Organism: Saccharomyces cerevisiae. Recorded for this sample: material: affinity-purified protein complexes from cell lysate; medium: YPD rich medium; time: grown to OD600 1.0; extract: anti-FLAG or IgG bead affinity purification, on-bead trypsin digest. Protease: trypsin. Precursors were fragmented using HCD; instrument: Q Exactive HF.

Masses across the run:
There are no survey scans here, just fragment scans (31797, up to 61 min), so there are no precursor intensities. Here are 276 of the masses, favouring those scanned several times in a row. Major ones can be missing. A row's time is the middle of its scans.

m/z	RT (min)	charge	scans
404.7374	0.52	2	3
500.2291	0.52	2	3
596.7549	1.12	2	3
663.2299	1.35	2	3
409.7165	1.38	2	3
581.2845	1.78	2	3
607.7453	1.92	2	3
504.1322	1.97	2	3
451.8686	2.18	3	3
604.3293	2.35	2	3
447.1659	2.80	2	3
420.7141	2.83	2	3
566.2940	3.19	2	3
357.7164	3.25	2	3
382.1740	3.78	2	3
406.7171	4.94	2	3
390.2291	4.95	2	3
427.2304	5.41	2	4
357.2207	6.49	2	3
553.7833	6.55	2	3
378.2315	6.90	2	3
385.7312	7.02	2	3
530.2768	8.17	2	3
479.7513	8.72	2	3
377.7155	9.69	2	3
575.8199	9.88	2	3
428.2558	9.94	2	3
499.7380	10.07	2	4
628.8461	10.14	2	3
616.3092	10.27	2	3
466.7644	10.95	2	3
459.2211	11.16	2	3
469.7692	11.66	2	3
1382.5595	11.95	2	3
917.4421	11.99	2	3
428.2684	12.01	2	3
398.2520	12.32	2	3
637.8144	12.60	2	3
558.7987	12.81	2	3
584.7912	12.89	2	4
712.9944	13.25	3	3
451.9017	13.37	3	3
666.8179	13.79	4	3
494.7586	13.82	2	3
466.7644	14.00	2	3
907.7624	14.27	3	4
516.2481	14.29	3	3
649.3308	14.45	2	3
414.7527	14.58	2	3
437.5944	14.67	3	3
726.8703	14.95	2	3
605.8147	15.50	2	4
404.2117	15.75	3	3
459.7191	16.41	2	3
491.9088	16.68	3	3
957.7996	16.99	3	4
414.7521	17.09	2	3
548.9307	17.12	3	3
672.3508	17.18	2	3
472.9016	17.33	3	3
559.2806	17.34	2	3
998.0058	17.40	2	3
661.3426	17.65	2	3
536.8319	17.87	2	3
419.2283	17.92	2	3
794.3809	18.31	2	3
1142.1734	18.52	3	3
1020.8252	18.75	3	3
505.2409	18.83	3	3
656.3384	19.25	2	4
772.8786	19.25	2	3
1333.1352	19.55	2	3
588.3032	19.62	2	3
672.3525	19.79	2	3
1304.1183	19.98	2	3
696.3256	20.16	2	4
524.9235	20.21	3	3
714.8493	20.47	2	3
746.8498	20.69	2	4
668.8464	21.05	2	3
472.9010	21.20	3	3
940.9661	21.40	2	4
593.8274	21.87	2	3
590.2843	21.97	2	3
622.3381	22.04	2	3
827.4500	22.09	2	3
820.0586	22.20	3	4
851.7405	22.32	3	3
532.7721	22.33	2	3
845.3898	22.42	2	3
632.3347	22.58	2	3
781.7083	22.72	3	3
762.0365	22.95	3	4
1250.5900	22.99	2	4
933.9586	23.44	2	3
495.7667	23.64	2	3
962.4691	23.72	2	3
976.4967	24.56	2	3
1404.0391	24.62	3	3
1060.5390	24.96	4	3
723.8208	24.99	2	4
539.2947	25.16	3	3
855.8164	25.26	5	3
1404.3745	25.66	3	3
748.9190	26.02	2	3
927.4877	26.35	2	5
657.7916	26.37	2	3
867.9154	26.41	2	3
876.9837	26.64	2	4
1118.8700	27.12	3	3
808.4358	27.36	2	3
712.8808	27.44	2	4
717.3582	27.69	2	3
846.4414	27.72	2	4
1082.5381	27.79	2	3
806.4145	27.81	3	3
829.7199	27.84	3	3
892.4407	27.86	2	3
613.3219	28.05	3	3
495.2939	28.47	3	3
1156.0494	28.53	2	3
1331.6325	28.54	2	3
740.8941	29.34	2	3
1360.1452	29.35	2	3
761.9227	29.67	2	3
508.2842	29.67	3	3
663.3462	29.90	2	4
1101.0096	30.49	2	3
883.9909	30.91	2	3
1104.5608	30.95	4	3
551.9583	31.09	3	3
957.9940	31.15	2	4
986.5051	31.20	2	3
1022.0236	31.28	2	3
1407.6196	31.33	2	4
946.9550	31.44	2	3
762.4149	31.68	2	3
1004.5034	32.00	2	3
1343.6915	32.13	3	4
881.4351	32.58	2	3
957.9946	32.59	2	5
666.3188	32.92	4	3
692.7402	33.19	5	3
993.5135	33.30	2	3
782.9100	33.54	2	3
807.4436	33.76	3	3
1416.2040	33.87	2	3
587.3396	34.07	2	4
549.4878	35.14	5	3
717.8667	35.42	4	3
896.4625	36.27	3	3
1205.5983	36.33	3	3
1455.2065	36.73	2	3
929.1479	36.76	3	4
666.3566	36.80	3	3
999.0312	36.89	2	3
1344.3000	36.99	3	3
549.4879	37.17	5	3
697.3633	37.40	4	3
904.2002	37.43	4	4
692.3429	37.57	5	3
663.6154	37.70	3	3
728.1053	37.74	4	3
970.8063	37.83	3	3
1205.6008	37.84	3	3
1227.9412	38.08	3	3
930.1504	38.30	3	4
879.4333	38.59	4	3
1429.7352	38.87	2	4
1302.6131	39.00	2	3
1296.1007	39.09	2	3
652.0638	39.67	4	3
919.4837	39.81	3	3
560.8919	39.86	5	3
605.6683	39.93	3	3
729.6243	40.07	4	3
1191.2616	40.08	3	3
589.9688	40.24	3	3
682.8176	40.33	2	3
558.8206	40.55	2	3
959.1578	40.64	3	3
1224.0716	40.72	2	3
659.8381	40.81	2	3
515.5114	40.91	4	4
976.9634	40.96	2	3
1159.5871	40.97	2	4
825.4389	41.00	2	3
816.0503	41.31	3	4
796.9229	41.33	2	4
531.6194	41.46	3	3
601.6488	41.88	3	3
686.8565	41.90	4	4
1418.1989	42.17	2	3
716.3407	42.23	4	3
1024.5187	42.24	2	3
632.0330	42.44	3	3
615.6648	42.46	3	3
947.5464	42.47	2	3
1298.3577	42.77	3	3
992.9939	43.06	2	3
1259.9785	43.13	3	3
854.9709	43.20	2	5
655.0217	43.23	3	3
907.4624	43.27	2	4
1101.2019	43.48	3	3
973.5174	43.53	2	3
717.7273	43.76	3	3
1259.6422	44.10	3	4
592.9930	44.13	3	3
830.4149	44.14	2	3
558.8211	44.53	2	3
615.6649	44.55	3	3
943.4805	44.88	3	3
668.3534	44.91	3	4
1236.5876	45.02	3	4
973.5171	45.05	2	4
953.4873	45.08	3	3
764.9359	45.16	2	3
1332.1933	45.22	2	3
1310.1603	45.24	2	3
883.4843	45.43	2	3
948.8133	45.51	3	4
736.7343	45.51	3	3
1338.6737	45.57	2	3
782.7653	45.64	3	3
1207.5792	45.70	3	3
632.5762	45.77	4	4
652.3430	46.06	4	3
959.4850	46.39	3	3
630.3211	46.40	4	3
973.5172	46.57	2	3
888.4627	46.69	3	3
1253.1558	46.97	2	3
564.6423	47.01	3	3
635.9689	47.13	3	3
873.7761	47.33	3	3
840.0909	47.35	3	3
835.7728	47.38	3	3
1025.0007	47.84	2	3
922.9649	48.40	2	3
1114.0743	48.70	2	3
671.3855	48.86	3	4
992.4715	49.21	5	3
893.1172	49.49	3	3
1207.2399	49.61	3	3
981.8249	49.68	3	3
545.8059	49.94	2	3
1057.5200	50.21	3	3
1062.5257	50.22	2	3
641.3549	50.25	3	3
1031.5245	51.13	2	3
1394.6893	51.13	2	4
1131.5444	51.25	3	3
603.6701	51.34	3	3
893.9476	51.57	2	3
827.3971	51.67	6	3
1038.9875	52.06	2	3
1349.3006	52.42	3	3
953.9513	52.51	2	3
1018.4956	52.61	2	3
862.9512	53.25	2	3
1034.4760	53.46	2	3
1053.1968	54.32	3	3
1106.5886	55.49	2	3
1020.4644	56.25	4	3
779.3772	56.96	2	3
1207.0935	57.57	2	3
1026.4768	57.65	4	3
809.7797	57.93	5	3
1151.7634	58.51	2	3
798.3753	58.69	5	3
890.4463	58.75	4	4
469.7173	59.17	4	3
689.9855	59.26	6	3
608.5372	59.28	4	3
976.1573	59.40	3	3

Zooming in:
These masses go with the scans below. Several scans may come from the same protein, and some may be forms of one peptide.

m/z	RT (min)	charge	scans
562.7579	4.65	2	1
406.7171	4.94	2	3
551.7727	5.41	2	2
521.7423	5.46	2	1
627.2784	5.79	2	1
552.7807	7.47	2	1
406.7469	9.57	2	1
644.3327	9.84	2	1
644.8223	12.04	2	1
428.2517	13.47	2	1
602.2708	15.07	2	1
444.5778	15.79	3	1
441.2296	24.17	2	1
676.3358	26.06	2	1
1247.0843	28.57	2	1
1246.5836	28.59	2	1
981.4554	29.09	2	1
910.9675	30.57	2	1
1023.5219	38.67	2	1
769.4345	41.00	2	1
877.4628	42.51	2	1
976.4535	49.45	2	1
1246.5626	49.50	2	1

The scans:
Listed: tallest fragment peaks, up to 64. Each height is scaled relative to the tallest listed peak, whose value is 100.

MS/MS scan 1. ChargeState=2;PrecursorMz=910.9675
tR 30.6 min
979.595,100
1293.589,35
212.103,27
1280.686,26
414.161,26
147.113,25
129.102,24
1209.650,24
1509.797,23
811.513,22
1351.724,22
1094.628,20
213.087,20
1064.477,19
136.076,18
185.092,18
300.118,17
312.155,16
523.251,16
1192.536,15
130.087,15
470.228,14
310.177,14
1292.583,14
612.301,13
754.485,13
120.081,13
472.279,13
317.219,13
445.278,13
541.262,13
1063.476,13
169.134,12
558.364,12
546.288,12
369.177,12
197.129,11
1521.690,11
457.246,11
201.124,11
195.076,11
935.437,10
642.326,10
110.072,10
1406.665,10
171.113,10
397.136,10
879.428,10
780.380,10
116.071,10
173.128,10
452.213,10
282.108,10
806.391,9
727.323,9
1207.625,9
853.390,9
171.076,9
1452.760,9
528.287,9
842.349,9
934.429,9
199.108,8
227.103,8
Sequence: DPVGTAADDPAGPVIQGIK
Confidence: probable
Alternative assignments: -
From: Delta-aminolevulinic acid dehydratase (HEM2, P05373)
Fragment matches: {"129.102": "y1-H2O", "130.087": "y1-NH3", "147.113": "y1", "169.134": "PV-CO internal", "171.113": "GI internal", "185.092": "a2", "195.076": "b2-H2O", "197.129": "PV internal", "213.087": "b2", "312.155": "b3", "317.219": "y3", "369.177": "b4", "445.278": "y4", "452.213": "b5-H2O", "470.228": "b5", "523.251": "b6-H2O", "541.262": "b6", "558.364": "y5", "612.301": "b7", "727.323": "b8", "754.485": "y7", "811.513": "y8", "842.349": "b9", "979.595": "y10", "1094.628": "y11", "1209.650": "y12", "1280.686": "y13", "1351.724": "y14", "1452.760": "y15", "1509.797": "y16"}

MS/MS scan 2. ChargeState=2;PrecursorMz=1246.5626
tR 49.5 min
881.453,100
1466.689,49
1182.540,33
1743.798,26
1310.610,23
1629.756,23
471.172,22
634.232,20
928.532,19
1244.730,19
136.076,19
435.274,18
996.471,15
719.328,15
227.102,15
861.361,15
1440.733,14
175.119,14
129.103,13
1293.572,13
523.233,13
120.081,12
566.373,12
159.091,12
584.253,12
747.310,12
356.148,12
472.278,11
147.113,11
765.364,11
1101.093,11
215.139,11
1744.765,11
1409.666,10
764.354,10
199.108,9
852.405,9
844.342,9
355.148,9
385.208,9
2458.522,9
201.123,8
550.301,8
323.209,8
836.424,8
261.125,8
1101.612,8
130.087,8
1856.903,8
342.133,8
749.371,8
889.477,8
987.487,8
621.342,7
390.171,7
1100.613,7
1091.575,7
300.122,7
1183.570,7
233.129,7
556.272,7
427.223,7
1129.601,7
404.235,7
Sequence: YPEEDINYGVQGEDPYADLFR via the M+2 peak
Confidence: secure
Alternative assignments: -
From: cAMP-dependent protein kinase type 1 (TPK1, P06244)
Fragment matches: {"120.081": "Imm-F", "136.076": "Imm-Y", "175.119": "y1", "199.108": "PE-CO internal", "227.102": "PE internal", "233.129": "a2", "261.125": "b2", "356.148": "PEE internal", "390.171": "b3", "435.274": "y3", "471.172": "PEED internal", "550.301": "y4", "584.253": "PEEDI internal", "621.342": "y5", "634.232": "b5", "719.328": "a6", "747.310": "b6", "844.342": "b7-NH3", "861.361": "b7", "881.453": "y7", "996.471": "y8", "1182.540": "y10", "1293.572": "y11-NH3", "1310.610": "y11", "1409.666": "y12", "1466.689": "y13", "1629.756": "y14", "1743.798": "y15", "1856.903": "y16"}

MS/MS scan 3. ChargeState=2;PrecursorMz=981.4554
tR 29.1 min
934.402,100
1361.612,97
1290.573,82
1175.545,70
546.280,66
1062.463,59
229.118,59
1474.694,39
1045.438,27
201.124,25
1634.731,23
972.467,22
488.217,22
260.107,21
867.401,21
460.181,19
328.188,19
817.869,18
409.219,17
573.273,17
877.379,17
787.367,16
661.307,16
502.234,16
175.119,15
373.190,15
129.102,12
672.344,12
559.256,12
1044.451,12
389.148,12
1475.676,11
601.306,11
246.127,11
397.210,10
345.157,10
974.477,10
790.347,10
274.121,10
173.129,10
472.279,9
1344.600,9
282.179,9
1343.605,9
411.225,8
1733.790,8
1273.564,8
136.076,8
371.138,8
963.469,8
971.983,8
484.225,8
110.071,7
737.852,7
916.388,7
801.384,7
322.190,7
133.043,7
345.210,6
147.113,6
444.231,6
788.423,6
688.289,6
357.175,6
Sequence: VEVC[Carbamidomethyl]LADLQGSEDHSFR
Confidence: secure
Alternative assignments: -
From: Small ribosomal subunit protein eS1A (RPS1A, P33442) (or a close relative)
Fragment matches: {"110.071": "Imm-H", "133.043": "Imm-C(cam)", "175.119": "y1", "201.124": "a2", "229.118": "b2", "246.127": "C[Carbamidomethyl]L-CO internal", "260.107": "VC[Carbamidomethyl] internal", "274.121": "C[Carbamidomethyl]L internal", "322.190": "y2", "328.188": "b3", "357.175": "DLQ internal", "371.138": "EVC[Carbamidomethyl]-H2O internal", "373.190": "VC[Carbamidomethyl]L internal", "389.148": "EVC[Carbamidomethyl] internal", "409.219": "y3", "444.231": "VC[Carbamidomethyl]LA internal", "488.217": "b4", "502.234": "EVC[Carbamidomethyl]L internal", "546.280": "y4", "601.306": "b5", "661.307": "y5", "672.344": "b6", "737.852": "y13(2+)", "787.367": "b7", "790.347": "y6", "817.869": "y14(2+)", "867.401": "y15(2+)", "877.379": "y7", "916.388": "y8-H2O", "934.402": "y8", "1044.451": "y9-H2O", "1045.438": "y9-NH3", "1062.463": "y9", "1175.545": "y10", "1290.573": "y11", "1343.605": "y12-H2O", "1344.600": "y12-NH3", "1361.612": "y12", "1474.694": "y13", "1634.731": "y14", "1733.790": "y15"}

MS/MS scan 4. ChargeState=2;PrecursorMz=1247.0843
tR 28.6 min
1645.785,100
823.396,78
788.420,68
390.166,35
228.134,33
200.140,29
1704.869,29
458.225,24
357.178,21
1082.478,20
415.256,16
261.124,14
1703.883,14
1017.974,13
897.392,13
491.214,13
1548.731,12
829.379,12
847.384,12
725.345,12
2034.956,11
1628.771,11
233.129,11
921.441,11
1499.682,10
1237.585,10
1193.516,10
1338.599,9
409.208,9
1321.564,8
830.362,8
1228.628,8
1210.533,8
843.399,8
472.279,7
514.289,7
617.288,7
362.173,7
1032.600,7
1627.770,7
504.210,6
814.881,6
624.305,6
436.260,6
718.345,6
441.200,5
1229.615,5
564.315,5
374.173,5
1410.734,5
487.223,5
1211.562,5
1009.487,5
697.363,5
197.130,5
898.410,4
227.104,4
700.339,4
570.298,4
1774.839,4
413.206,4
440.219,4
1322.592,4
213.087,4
Sequence: NIETPYEPPIQQGQGDTSQFDK via the M+1 peak
Confidence: secure
Alternative assignments: -
From: cAMP-dependent protein kinase type 1 (TPK1, P06244)
Fragment matches: {"200.140": "a2", "227.104": "EP internal", "228.134": "b2", "233.129": "PY-CO internal", "261.124": "PY internal", "357.178": "b3", "362.173": "TPY internal", "390.166": "PYE internal", "409.208": "y3", "440.219": "b4-H2O", "441.200": "b4-NH3", "458.225": "b4", "487.223": "PYEP internal", "491.214": "ETPY internal", "564.315": "PPIQQ internal", "624.305": "y5", "700.339": "b6-H2O", "718.345": "b6", "725.345": "y6", "814.881": "y15-NH3(2+)", "823.396": "y15(2+)", "829.379": "b7-H2O", "830.362": "b7-NH3", "847.384": "b7", "897.392": "y8", "1017.974": "y18(2+)", "1082.478": "y10", "1193.516": "y11-NH3", "1210.533": "y11", "1237.585": "prec-H2O(2+)", "1321.564": "y12-NH3", "1338.599": "y12", "1548.731": "y14", "1627.770": "y15-H2O", "1628.771": "y15-NH3", "1645.785": "y15", "1774.839": "y16", "2034.956": "y18"}

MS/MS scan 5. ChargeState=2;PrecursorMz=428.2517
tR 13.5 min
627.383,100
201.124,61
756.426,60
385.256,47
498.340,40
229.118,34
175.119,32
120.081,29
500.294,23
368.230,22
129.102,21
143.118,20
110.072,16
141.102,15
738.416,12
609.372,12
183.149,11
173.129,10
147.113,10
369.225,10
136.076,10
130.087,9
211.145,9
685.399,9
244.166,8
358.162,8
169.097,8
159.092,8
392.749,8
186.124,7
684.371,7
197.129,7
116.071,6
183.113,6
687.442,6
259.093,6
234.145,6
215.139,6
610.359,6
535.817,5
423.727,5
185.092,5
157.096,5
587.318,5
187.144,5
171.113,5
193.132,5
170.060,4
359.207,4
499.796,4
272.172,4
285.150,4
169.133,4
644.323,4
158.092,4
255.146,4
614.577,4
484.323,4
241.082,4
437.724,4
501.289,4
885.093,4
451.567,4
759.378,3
Sequence: VEELPLR
Confidence: secure
Alternative assignments: -
From: Acetolactate synthase catalytic subunit, mitochondrial (ILV2, P07342)
Fragment matches: {"158.092": "y1-NH3", "175.119": "y1", "183.149": "LP-CO internal", "201.124": "a2", "211.145": "LP internal", "229.118": "b2", "241.082": "EE-H2O internal", "259.093": "EE internal", "358.162": "b3", "368.230": "y3-NH3", "385.256": "y3", "498.340": "y4", "609.372": "y5-H2O", "610.359": "y5-NH3", "627.383": "y5", "738.416": "y6-H2O", "756.426": "y6"}

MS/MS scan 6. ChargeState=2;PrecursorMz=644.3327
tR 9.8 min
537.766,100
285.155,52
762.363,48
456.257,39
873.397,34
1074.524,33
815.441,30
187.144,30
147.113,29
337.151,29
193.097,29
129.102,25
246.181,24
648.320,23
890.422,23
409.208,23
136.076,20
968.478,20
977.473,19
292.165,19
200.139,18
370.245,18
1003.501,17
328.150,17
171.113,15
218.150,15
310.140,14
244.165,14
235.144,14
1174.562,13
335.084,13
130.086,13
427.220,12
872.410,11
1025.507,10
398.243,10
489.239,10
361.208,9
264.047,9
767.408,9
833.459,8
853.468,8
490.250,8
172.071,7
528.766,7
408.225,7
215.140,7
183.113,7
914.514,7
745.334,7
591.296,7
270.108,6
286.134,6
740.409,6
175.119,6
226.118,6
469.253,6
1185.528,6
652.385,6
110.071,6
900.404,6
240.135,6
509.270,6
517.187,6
Sequence: LGNLQNGTEDVK
Confidence: secure
Alternative assignments: -
From: cAMP-dependent protein kinase type 1 (TPK1, P06244)
Fragment matches: {"129.102": "y1-H2O", "130.086": "y1-NH3", "147.113": "y1", "171.113": "b2", "246.181": "y2", "285.155": "b3", "361.208": "y3", "370.245": "a4", "398.243": "b4", "490.250": "y4", "509.270": "b5-NH3", "591.296": "y5", "648.320": "y6", "745.334": "y7-NH3", "762.363": "y7", "872.410": "y8-H2O", "873.397": "y8-NH3", "890.422": "y8", "1003.501": "y9", "1174.562": "y11"}

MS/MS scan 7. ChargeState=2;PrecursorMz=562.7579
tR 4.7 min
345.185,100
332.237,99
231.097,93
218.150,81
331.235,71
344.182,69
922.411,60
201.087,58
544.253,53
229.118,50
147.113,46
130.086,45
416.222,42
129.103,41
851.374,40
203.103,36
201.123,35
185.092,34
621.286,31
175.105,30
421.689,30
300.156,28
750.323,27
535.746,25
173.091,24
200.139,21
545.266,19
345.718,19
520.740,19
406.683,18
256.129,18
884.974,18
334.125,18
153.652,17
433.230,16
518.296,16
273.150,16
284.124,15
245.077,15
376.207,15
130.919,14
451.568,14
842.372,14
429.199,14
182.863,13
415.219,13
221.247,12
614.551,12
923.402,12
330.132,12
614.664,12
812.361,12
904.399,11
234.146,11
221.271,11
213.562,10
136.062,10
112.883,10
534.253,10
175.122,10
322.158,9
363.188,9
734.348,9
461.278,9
Sequence: TTATESGNESK
Confidence: secure
Alternative assignments: -
From: cAMP-dependent protein kinase type 1 (TPK1, P06244)
Fragment matches: {"129.103": "y1-H2O", "130.086": "y1-NH3", "147.113": "y1", "175.105": "a2", "185.092": "b2-H2O", "203.103": "b2", "234.146": "y2", "256.129": "b3-H2O", "363.188": "y3", "534.253": "y5", "621.286": "y6", "750.323": "y7", "851.374": "y8", "904.399": "y9-H2O", "922.411": "y9"}

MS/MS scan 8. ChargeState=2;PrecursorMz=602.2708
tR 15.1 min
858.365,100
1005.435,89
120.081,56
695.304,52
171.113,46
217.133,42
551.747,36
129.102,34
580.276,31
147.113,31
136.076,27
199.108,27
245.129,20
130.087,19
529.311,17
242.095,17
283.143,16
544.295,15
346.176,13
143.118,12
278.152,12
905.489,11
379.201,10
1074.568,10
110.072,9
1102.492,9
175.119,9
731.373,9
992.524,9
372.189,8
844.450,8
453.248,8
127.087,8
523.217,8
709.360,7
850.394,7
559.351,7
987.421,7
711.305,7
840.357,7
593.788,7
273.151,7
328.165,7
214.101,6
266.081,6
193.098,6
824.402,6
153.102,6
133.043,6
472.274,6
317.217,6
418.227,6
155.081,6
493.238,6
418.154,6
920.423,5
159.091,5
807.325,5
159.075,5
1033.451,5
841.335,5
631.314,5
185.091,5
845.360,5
Sequence: TPFYDSNTMK
Confidence: secure
Alternative assignments: -
From: cAMP-dependent protein kinase type 1 (TPK1, P06244)
Fragment matches: {"120.081": "Imm-F", "129.102": "y1-H2O", "130.087": "y1-NH3", "136.076": "Imm-Y", "147.113": "y1", "171.113": "a2", "199.108": "b2", "217.133": "PF-CO internal", "245.129": "PF internal", "278.152": "y2", "328.165": "b3-H2O", "346.176": "b3", "379.201": "y3", "418.154": "DSNT internal", "523.217": "PFYD internal", "551.747": "y9(2+)", "580.276": "y5", "695.304": "y6", "711.305": "b6", "807.325": "b7-H2O", "840.357": "y7-H2O", "841.335": "y7-NH3", "858.365": "y7", "987.421": "y8-H2O", "1005.435": "y8", "1102.492": "y9"}

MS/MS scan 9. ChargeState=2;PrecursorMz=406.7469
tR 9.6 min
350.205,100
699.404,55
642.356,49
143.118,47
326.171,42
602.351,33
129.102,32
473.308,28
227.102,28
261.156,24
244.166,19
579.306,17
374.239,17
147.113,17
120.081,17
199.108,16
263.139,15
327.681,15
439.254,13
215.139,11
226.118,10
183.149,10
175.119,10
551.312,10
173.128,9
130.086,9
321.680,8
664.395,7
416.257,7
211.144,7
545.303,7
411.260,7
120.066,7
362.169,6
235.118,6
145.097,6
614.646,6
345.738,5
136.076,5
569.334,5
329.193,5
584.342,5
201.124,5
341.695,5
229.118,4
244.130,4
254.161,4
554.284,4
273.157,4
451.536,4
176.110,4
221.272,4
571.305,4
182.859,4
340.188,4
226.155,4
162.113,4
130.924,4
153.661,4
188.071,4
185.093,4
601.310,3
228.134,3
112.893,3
Sequence: IPEVINK
Confidence: secure
Alternative assignments: -
From: Small ribosomal subunit protein eS1A (RPS1A, P33442) (or a close relative)
Fragment matches: {"129.102": "y1-H2O", "130.086": "y1-NH3", "147.113": "y1", "183.149": "a2", "211.144": "b2", "244.130": "y2-NH3", "261.156": "y2", "326.171": "PEV internal", "340.188": "b3", "341.695": "y6-NH3(2+)", "350.205": "y6(2+)", "374.239": "y3", "411.260": "a4", "439.254": "b4", "473.308": "y4", "584.342": "y5-H2O", "602.351": "y5", "699.404": "y6"}

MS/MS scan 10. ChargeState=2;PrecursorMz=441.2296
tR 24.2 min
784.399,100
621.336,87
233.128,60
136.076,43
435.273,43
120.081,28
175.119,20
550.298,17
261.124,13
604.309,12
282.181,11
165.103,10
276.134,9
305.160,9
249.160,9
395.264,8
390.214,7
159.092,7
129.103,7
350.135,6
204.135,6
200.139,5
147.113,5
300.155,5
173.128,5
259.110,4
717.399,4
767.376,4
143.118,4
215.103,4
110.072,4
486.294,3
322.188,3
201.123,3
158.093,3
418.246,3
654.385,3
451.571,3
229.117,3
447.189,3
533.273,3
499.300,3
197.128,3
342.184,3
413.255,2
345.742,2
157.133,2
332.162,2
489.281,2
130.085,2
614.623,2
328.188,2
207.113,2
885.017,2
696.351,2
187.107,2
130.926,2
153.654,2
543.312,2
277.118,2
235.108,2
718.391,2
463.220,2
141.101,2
Sequence: PYADLFR
Confidence: secure
Alternative assignments: -
From: cAMP-dependent protein kinase type 1 (TPK1, P06244)
Fragment matches: {"120.081": "Imm-F", "136.076": "Imm-Y", "158.093": "y1-NH3", "175.119": "y1", "201.123": "DL-CO internal", "207.113": "YA-CO internal", "229.117": "DL internal", "233.128": "a2", "235.108": "YA internal", "261.124": "b2", "300.155": "ADL internal", "305.160": "y2-NH3", "322.188": "y2", "332.162": "b3", "350.135": "YAD internal", "418.246": "y3-NH3", "435.273": "y3", "447.189": "b4", "463.220": "YADL internal", "533.273": "y4-NH3", "550.298": "y4", "604.309": "y5-NH3", "621.336": "y5", "767.376": "y6-NH3", "784.399": "y6"}

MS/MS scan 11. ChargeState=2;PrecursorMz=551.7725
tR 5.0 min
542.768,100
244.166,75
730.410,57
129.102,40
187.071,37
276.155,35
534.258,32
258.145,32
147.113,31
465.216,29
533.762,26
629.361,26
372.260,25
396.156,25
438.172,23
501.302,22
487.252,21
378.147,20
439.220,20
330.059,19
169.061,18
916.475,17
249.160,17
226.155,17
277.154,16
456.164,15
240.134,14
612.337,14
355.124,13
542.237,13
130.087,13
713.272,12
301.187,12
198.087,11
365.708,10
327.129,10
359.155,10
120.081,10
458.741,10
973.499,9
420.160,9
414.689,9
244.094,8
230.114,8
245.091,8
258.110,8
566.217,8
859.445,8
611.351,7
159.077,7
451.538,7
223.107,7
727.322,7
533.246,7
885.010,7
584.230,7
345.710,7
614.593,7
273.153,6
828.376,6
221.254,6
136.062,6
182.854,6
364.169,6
Sequence: EGGETQEKPK
Confidence: secure
Alternative assignments: -
From: cAMP-dependent protein kinase type 1 (TPK1, P06244)
Fragment matches: {"129.102": "y1-H2O", "130.087": "y1-NH3", "147.113": "y1", "159.077": "a2", "169.061": "b2-H2O", "187.071": "b2", "226.155": "y2-H2O", "230.114": "TQ internal", "240.134": "EK-H2O internal", "244.094": "b3", "244.166": "y2", "258.110": "QE internal", "258.145": "EK internal", "355.124": "b4-H2O", "359.155": "ETQ internal", "365.708": "y6(2+)", "372.260": "y3", "458.741": "y8(2+)", "487.252": "y9(2+)", "501.302": "y4", "542.768": "prec-H2O(2+)", "584.230": "b6-H2O", "611.351": "y5-H2O", "612.337": "y5-NH3", "629.361": "y5", "713.272": "b7-H2O", "730.410": "y6", "859.445": "y7", "916.475": "y8", "973.499": "y9"}

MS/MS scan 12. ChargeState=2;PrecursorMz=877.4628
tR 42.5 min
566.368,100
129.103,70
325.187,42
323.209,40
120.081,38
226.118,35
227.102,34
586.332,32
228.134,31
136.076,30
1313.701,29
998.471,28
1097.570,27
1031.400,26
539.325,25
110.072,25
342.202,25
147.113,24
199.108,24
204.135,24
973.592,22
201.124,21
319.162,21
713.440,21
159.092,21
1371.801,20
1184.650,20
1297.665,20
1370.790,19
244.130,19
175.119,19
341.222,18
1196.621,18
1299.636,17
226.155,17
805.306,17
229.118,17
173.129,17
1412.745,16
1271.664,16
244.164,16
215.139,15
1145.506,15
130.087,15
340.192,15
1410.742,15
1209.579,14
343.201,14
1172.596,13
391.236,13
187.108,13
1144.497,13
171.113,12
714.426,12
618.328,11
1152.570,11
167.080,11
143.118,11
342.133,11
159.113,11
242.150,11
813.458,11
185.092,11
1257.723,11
Sequence: IDLLFEENNFKPFK
Confidence: probable
Alternative assignments: -
From: Rotenone-insensitive NADH-ubiquinone oxidoreductase, mitochondrial (NDI1, P32340)
Fragment matches: {"120.081": "Imm-F", "129.103": "y1-H2O", "130.087": "y1-NH3", "147.113": "y1", "201.124": "a2", "229.118": "b2", "342.202": "b3", "391.236": "y3", "1152.570": "y9", "1299.636": "y10"}

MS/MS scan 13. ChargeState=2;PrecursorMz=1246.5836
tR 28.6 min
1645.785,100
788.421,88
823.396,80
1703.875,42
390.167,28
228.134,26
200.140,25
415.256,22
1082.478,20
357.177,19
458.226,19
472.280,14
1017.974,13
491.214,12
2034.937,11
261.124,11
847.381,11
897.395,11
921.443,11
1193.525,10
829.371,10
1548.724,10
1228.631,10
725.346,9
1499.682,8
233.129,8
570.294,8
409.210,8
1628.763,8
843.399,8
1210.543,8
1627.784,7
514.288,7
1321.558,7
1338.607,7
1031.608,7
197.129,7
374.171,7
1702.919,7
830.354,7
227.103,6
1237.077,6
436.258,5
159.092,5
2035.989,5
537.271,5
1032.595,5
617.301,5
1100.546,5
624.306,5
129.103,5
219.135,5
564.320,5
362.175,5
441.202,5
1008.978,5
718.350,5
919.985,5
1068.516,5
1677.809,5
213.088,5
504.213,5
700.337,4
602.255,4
Sequence: NIETPYEPPIQQGQGDTSQFDK
Confidence: secure
Alternative assignments: -
From: cAMP-dependent protein kinase type 1 (TPK1, P06244)
Fragment matches: {"129.103": "y1-H2O", "200.140": "a2", "227.103": "EP internal", "228.134": "b2", "233.129": "PY-CO internal", "261.124": "PY internal", "357.177": "b3", "390.167": "PYE internal", "409.210": "y3", "436.258": "PPIQ internal", "441.202": "b4-NH3", "458.226": "b4", "491.214": "ETPY internal", "537.271": "y4", "564.320": "PPIQQ internal", "624.306": "y5", "700.337": "b6-H2O", "718.350": "b6", "725.346": "y6", "823.396": "y15(2+)", "829.371": "b7-H2O", "830.354": "b7-NH3", "847.381": "b7", "897.395": "y8", "1008.978": "y18-H2O(2+)", "1017.974": "y18(2+)", "1068.516": "y19(2+)", "1082.478": "y10", "1193.525": "y11-NH3", "1210.543": "y11", "1321.558": "y12-NH3", "1338.607": "y12", "1548.724": "y14", "1627.784": "y15-H2O", "1628.763": "y15-NH3", "1645.785": "y15", "2034.937": "y18"}

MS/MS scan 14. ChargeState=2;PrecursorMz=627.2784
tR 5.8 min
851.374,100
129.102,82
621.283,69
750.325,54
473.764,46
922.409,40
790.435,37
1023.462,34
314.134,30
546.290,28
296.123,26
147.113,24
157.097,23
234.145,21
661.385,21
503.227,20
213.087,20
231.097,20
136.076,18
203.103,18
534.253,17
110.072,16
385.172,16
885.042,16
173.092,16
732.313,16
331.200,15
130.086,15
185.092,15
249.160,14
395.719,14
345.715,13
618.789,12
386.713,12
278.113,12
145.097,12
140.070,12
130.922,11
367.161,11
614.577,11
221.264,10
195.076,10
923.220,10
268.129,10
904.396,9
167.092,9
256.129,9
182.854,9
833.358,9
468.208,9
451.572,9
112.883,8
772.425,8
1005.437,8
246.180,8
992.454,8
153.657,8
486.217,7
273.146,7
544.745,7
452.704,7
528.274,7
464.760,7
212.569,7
Against scan 7, the neutral mass is about 129.04 Da heavier. Recurring here: that scan's y1, y2, y5, y6, y7, y8 and y9.
Sequence: ETTATESGNESK
Confidence: secure
Alternative assignments: -
From: cAMP-dependent protein kinase type 1 (TPK1, P06244)
Fragment matches: {"129.102": "y1-H2O", "130.086": "y1-NH3", "145.097": "TA-CO internal", "147.113": "y1", "173.092": "TA internal", "203.103": "a2", "213.087": "b2-H2O", "231.097": "b2", "234.145": "y2", "314.134": "b3-H2O", "385.172": "b4-H2O", "452.704": "y9-H2O(2+)", "486.217": "b5-H2O", "503.227": "y10-H2O(2+)", "534.253": "y5", "621.283": "y6", "732.313": "y7-H2O", "750.325": "y7", "833.358": "y8-H2O", "851.374": "y8", "904.396": "y9-H2O", "922.409": "y9", "1005.437": "y10-H2O", "1023.462": "y10"}

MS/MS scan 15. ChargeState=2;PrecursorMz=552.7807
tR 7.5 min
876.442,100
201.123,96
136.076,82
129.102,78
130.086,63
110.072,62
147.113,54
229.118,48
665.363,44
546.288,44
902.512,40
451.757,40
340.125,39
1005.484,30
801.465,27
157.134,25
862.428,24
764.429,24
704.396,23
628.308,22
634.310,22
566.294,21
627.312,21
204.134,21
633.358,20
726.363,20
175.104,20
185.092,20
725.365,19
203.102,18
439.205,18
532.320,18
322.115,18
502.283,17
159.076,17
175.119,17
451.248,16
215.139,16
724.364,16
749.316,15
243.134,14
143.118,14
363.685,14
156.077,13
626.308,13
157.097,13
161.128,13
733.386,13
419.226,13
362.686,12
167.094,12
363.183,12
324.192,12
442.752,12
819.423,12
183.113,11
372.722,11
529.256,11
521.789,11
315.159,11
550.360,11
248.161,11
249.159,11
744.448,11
Sequence: VEGDATTNLGK
Confidence: secure
Alternative assignments: -
From: Acetolactate synthase catalytic subunit, mitochondrial (ILV2, P07342)
Fragment matches: {"129.102": "y1-H2O", "130.086": "y1-NH3", "147.113": "y1", "201.123": "a2", "204.134": "y2", "229.118": "b2", "633.358": "y6", "704.396": "y7", "819.423": "y8", "876.442": "y9", "1005.484": "y10"}

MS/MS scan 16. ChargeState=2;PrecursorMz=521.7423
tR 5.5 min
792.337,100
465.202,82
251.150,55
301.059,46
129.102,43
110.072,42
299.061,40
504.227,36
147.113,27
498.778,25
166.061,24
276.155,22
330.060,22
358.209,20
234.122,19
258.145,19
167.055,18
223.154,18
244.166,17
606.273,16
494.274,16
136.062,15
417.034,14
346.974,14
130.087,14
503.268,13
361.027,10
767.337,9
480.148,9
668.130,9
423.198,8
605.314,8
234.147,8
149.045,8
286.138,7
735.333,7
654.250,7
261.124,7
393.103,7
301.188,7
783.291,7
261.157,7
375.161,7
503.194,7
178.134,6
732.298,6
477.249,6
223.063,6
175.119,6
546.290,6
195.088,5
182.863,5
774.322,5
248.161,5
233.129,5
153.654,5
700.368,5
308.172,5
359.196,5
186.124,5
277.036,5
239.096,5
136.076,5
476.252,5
Sequence: LHGEGSGEEK
Confidence: secure
Alternative assignments: -
From: Small ribosomal subunit protein eS1A (RPS1A, P33442) (or a close relative)
Fragment matches: {"110.072": "Imm-H", "129.102": "y1-H2O", "130.087": "y1-NH3", "147.113": "y1", "195.088": "HG internal", "223.154": "a2", "251.150": "b2", "258.145": "y2-H2O", "276.155": "y2", "308.172": "b3", "375.161": "b8-H2O(2+)", "465.202": "y9(2+)", "606.273": "y6", "767.337": "b8", "774.322": "y8-H2O", "792.337": "y8"}

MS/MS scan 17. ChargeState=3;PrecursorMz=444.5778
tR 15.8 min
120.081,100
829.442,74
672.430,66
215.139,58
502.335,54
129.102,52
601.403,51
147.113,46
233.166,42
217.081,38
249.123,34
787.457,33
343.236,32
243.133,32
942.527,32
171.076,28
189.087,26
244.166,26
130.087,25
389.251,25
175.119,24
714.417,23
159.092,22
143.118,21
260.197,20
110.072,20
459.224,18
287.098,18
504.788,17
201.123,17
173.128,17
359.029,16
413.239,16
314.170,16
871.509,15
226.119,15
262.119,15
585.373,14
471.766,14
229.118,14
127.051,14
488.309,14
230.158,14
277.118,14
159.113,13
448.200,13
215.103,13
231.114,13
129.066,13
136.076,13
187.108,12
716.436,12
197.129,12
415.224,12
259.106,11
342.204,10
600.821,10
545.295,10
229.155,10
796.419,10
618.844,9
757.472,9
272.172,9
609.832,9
Sequence: IEFLDENKPVK
Confidence: secure
Alternative assignments: -
From: DnaJ-related protein SCJ1 (SCJ1, P25303)
Fragment matches: {"120.081": "Imm-F", "129.102": "y1-H2O", "130.087": "y1-NH3", "147.113": "y1", "215.139": "a2", "229.155": "y2-NH3", "243.133": "b2", "343.236": "y3", "415.224": "y7(2+)", "471.766": "y8(2+)", "545.295": "y9(2+)", "585.373": "y5", "600.821": "y10-H2O(2+)", "609.832": "y10(2+)", "714.417": "y6", "829.442": "y7", "942.527": "y8"}

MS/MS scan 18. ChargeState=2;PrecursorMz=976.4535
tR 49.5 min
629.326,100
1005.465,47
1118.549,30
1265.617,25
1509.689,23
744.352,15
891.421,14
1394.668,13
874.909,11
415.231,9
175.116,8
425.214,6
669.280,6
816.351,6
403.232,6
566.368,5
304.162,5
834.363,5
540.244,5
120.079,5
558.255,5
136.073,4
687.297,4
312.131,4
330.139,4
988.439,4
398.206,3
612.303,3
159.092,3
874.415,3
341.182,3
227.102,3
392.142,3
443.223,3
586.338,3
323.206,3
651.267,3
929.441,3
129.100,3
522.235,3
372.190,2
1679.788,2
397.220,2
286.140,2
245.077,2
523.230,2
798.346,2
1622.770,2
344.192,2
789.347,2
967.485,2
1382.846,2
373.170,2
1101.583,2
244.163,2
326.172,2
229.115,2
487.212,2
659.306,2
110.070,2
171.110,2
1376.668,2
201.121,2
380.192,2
Sequence: AGGSGLDEFINFDPEVER
Confidence: secure
Alternative assignments: -
From: Acetolactate synthase catalytic subunit, mitochondrial (ILV2, P07342)
Fragment matches: {"120.079": "Imm-F", "175.116": "y1", "227.102": "PE internal", "245.077": "DE internal", "286.140": "GLD internal", "304.162": "y2", "312.131": "b5-H2O", "326.172": "PEV internal", "330.139": "b5", "373.170": "SGLD internal", "392.142": "DEF internal", "403.232": "y3", "415.231": "a6", "425.214": "b6-H2O", "443.223": "b6", "540.244": "b7-H2O", "558.255": "b7", "612.303": "y5-NH3", "629.326": "y5", "669.280": "b8-H2O", "687.297": "b8", "744.352": "y6", "816.351": "b9-H2O", "834.363": "b9", "874.909": "y15-H2O(2+)", "891.421": "y7", "929.441": "b10-H2O", "988.439": "y8-NH3", "1005.465": "y8", "1118.549": "y9", "1265.617": "y10", "1394.668": "y11", "1509.689": "y12", "1622.770": "y13", "1679.788": "y14"}

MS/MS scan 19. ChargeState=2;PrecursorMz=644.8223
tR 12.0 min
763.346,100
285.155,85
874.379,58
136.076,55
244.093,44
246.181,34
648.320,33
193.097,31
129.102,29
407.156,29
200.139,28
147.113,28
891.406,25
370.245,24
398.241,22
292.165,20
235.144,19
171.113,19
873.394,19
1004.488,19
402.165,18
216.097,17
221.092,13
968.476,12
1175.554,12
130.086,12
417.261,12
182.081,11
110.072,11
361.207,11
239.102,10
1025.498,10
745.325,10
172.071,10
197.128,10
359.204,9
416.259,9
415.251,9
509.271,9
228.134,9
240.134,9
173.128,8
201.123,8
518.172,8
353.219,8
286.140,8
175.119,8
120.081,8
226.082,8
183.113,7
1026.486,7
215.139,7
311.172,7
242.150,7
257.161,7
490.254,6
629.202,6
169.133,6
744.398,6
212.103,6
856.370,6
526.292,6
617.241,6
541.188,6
Compared with scan 6, the neutral mass is about 0.98 Da heavier. Recurring here: scan 6's b2, b3, b4, y1, y2, y3, y4 and y6. Shifted by that mass: that scan's y7 to 763.346, y8 to 891.406, y9 to 1004.488, y11 to 1175.554.
Sequence: LGNLQN[Deamidated]GTEDVK
Confidence: secure
Alternative assignments: -
From: cAMP-dependent protein kinase type 1 (TPK1, P06244)
Fragment matches: {"129.102": "y1-H2O", "130.086": "y1-NH3", "147.113": "y1", "171.113": "b2", "172.071": "GN internal", "200.139": "NL-CO internal", "216.097": "QN[Deamidated]-CO internal", "228.134": "NL internal", "242.150": "LQ internal", "244.093": "QN[Deamidated] internal", "246.181": "y2", "257.161": "a3", "285.155": "b3", "361.207": "y3", "370.245": "a4", "398.241": "b4", "402.165": "QN[Deamidated]GT internal", "490.254": "y4", "509.271": "b5-NH3", "648.320": "y6", "763.346": "y7", "873.394": "y8-H2O", "874.379": "y8-NH3", "891.406": "y8", "1004.488": "y9", "1175.554": "y11"}

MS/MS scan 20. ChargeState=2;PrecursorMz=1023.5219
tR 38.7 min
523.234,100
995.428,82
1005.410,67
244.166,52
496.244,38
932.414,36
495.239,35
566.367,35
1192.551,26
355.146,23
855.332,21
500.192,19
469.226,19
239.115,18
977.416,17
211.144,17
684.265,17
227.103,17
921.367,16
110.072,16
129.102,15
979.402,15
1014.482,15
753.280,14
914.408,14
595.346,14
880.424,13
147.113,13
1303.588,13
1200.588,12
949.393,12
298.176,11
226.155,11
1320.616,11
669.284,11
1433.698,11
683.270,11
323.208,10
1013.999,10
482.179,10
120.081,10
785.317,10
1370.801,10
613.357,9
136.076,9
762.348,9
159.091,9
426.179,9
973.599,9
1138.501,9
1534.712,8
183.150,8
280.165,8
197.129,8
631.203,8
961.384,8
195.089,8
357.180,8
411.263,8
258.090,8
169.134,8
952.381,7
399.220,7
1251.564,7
Sequence: IPVTTTLQGLGSFDQEDPK
Confidence: probable
Alternative assignments: -
From: Acetolactate synthase catalytic subunit, mitochondrial (ILV2, P07342)
Fragment matches: {"120.081": "Imm-F", "129.102": "y1-H2O", "147.113": "y1", "183.150": "a2", "211.144": "b2", "226.155": "y2-H2O", "244.166": "y2", "280.165": "PVT-H2O internal", "298.176": "PVT internal", "411.263": "b4", "595.346": "b6-H2O", "613.357": "b6", "1005.410": "y9-NH3", "1192.551": "y11", "1303.588": "y12-NH3", "1320.616": "y12", "1433.698": "y13"}

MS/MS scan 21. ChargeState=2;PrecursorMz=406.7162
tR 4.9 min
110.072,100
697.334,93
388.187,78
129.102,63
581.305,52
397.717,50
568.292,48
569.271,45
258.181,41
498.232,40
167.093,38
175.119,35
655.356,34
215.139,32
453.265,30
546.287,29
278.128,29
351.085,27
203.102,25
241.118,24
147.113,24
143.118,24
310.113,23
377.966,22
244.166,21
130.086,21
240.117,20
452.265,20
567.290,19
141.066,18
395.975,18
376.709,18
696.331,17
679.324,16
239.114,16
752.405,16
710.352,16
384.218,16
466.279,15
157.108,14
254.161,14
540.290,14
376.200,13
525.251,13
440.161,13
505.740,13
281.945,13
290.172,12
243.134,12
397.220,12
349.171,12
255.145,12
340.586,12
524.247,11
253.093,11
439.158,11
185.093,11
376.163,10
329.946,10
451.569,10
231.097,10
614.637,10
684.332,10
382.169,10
Sequence: RPEDAPK
Confidence: uncertain
Alternative assignments: -
From: Small ribosomal subunit protein mS35 (RSM24, Q03976), if the peptide is right
Fragment matches: {"129.102": "y1-H2O", "130.086": "y1-NH3", "147.113": "y1", "244.166": "y2", "254.161": "b2", "397.717": "prec-H2O(2+)", "498.232": "b4", "569.271": "b5"}

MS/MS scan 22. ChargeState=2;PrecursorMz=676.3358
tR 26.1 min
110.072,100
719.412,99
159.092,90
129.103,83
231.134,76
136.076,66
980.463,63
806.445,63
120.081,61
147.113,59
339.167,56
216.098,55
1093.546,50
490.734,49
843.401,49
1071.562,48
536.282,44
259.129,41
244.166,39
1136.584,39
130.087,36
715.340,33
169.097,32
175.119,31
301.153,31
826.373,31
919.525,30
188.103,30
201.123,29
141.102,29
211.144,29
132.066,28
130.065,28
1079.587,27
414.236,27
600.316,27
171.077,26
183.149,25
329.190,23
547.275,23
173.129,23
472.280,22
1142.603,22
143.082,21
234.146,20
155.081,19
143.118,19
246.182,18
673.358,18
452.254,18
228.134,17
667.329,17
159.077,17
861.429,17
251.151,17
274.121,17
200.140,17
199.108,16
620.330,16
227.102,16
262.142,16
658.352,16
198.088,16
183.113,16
Sequence: NTGC[Carbamidomethyl]LSPGAFLSK
Confidence: secure
Alternative assignments: -
From: Signal recognition particle subunit SRP14 (SRP14, P38985)
Fragment matches: {"120.081": "Imm-F", "129.103": "y1-H2O", "130.087": "y1-NH3", "147.113": "y1", "188.103": "a2", "198.088": "b2-H2O", "216.098": "b2", "234.146": "y2", "667.329": "prec-H2O(2+)", "719.412": "y7", "806.445": "y8", "919.525": "y9", "1136.584": "y11"}

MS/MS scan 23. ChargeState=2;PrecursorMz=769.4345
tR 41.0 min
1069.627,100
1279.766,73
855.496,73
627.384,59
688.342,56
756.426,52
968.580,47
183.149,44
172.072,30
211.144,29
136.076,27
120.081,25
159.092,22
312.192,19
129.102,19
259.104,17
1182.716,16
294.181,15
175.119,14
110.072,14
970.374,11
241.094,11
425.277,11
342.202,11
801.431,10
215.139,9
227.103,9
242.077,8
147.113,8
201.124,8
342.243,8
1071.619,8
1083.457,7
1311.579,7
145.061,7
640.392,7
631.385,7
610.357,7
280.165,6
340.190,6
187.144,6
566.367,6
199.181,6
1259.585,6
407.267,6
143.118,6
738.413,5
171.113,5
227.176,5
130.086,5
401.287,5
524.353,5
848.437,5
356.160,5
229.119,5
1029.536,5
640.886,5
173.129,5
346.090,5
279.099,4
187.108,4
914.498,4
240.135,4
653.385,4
Sequence: NGSPITLVEPEILR
Confidence: secure
Alternative assignments: -
From: Small ribosomal subunit protein uS9A (RPS16A, P0CX51)
Fragment matches: {"145.061": "GS internal", "172.072": "b2", "175.119": "y1", "183.149": "PI-CO internal", "187.144": "IT-CO internal", "199.181": "IL-CO internal", "201.124": "VE-CO internal", "211.144": "PI internal", "215.139": "IT internal", "227.103": "EP internal", "227.176": "IL internal", "229.119": "VE internal", "241.094": "b3-H2O", "242.077": "b3-NH3", "259.104": "b3", "294.181": "PIT-H2O internal", "312.192": "PIT internal", "340.190": "PEI internal", "342.202": "LVE internal", "356.160": "b4", "401.287": "y3", "425.277": "PITL internal", "610.357": "y5-NH3", "627.384": "y5", "631.385": "y11-H2O(2+)", "640.392": "y11(2+)", "653.385": "PITLVE internal", "738.413": "y6-H2O", "756.426": "y6", "855.496": "y7", "968.580": "y8", "1069.627": "y9", "1182.716": "y10", "1279.766": "y11"}

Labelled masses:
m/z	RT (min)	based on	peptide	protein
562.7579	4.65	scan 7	TTATESGNESK	TPK1
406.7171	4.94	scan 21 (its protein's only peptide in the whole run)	RPEDAPK (uncertain)	RSM24, if the peptide is right (rests on one peptide)
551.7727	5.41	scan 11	EGGETQEKPK	TPK1
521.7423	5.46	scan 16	LHGEGSGEEK	RPS1A (or a close relative)
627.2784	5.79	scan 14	ETTATESGNESK	TPK1
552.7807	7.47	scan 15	VEGDATTNLGK	ILV2
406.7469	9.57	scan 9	IPEVINK	RPS1A (or a close relative)
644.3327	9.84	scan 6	LGNLQNGTEDVK	TPK1
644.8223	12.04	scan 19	LGNLQN[Deamidated]GTEDVK	TPK1
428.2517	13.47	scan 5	VEELPLR	ILV2
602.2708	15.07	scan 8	TPFYDSNTMK	TPK1
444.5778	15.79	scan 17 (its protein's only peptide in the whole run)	IEFLDENKPVK	SCJ1 (rests on one peptide)
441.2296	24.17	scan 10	PYADLFR	TPK1
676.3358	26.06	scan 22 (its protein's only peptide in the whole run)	NTGC[Carbamidomethyl]LSPGAFLSK	SRP14 (rests on one peptide)
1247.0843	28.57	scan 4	NIETPYEPPIQQGQGDTSQFDK via the M+1 peak	TPK1
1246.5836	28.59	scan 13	NIETPYEPPIQQGQGDTSQFDK	TPK1
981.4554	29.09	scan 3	VEVC[Carbamidomethyl]LADLQGSEDHSFR	RPS1A (or a close relative)
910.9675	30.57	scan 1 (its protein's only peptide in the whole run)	DPVGTAADDPAGPVIQGIK	HEM2 (rests on one peptide)
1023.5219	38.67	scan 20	IPVTTTLQGLGSFDQEDPK	ILV2
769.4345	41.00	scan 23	NGSPITLVEPEILR	RPS16A
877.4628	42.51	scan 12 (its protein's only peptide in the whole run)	IDLLFEENNFKPFK	NDI1 (rests on one peptide)
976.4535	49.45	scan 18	AGGSGLDEFINFDPEVER	ILV2
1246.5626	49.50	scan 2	YPEEDINYGVQGEDPYADLFR via the M+2 peak	TPK1

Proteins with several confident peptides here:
- Scans 2, 4, 6, 7, 8, 10, 11, 13, 14 and 19: 8 peptides of cAMP-dependent protein kinase type 1 (TPK1, P06244). These scans cover residues 31-42, 47-56, 280-289, 325-336 and 353-395 of its 397 residues.
- Scans 3, 9 and 16: 3 peptides of Small ribosomal subunit protein eS1A (RPS1A, P33442). These scans cover residues 66-82, 189-195 and 231-240 of its 255 residues. Each could also come from a close relative.
- Scans 5, 15, 18 and 20: 4 peptides of Acetolactate synthase catalytic subunit, mitochondrial (ILV2, P07342). These scans cover residues 223-229, 329-347, 423-433 and 656-673 of its 687 residues.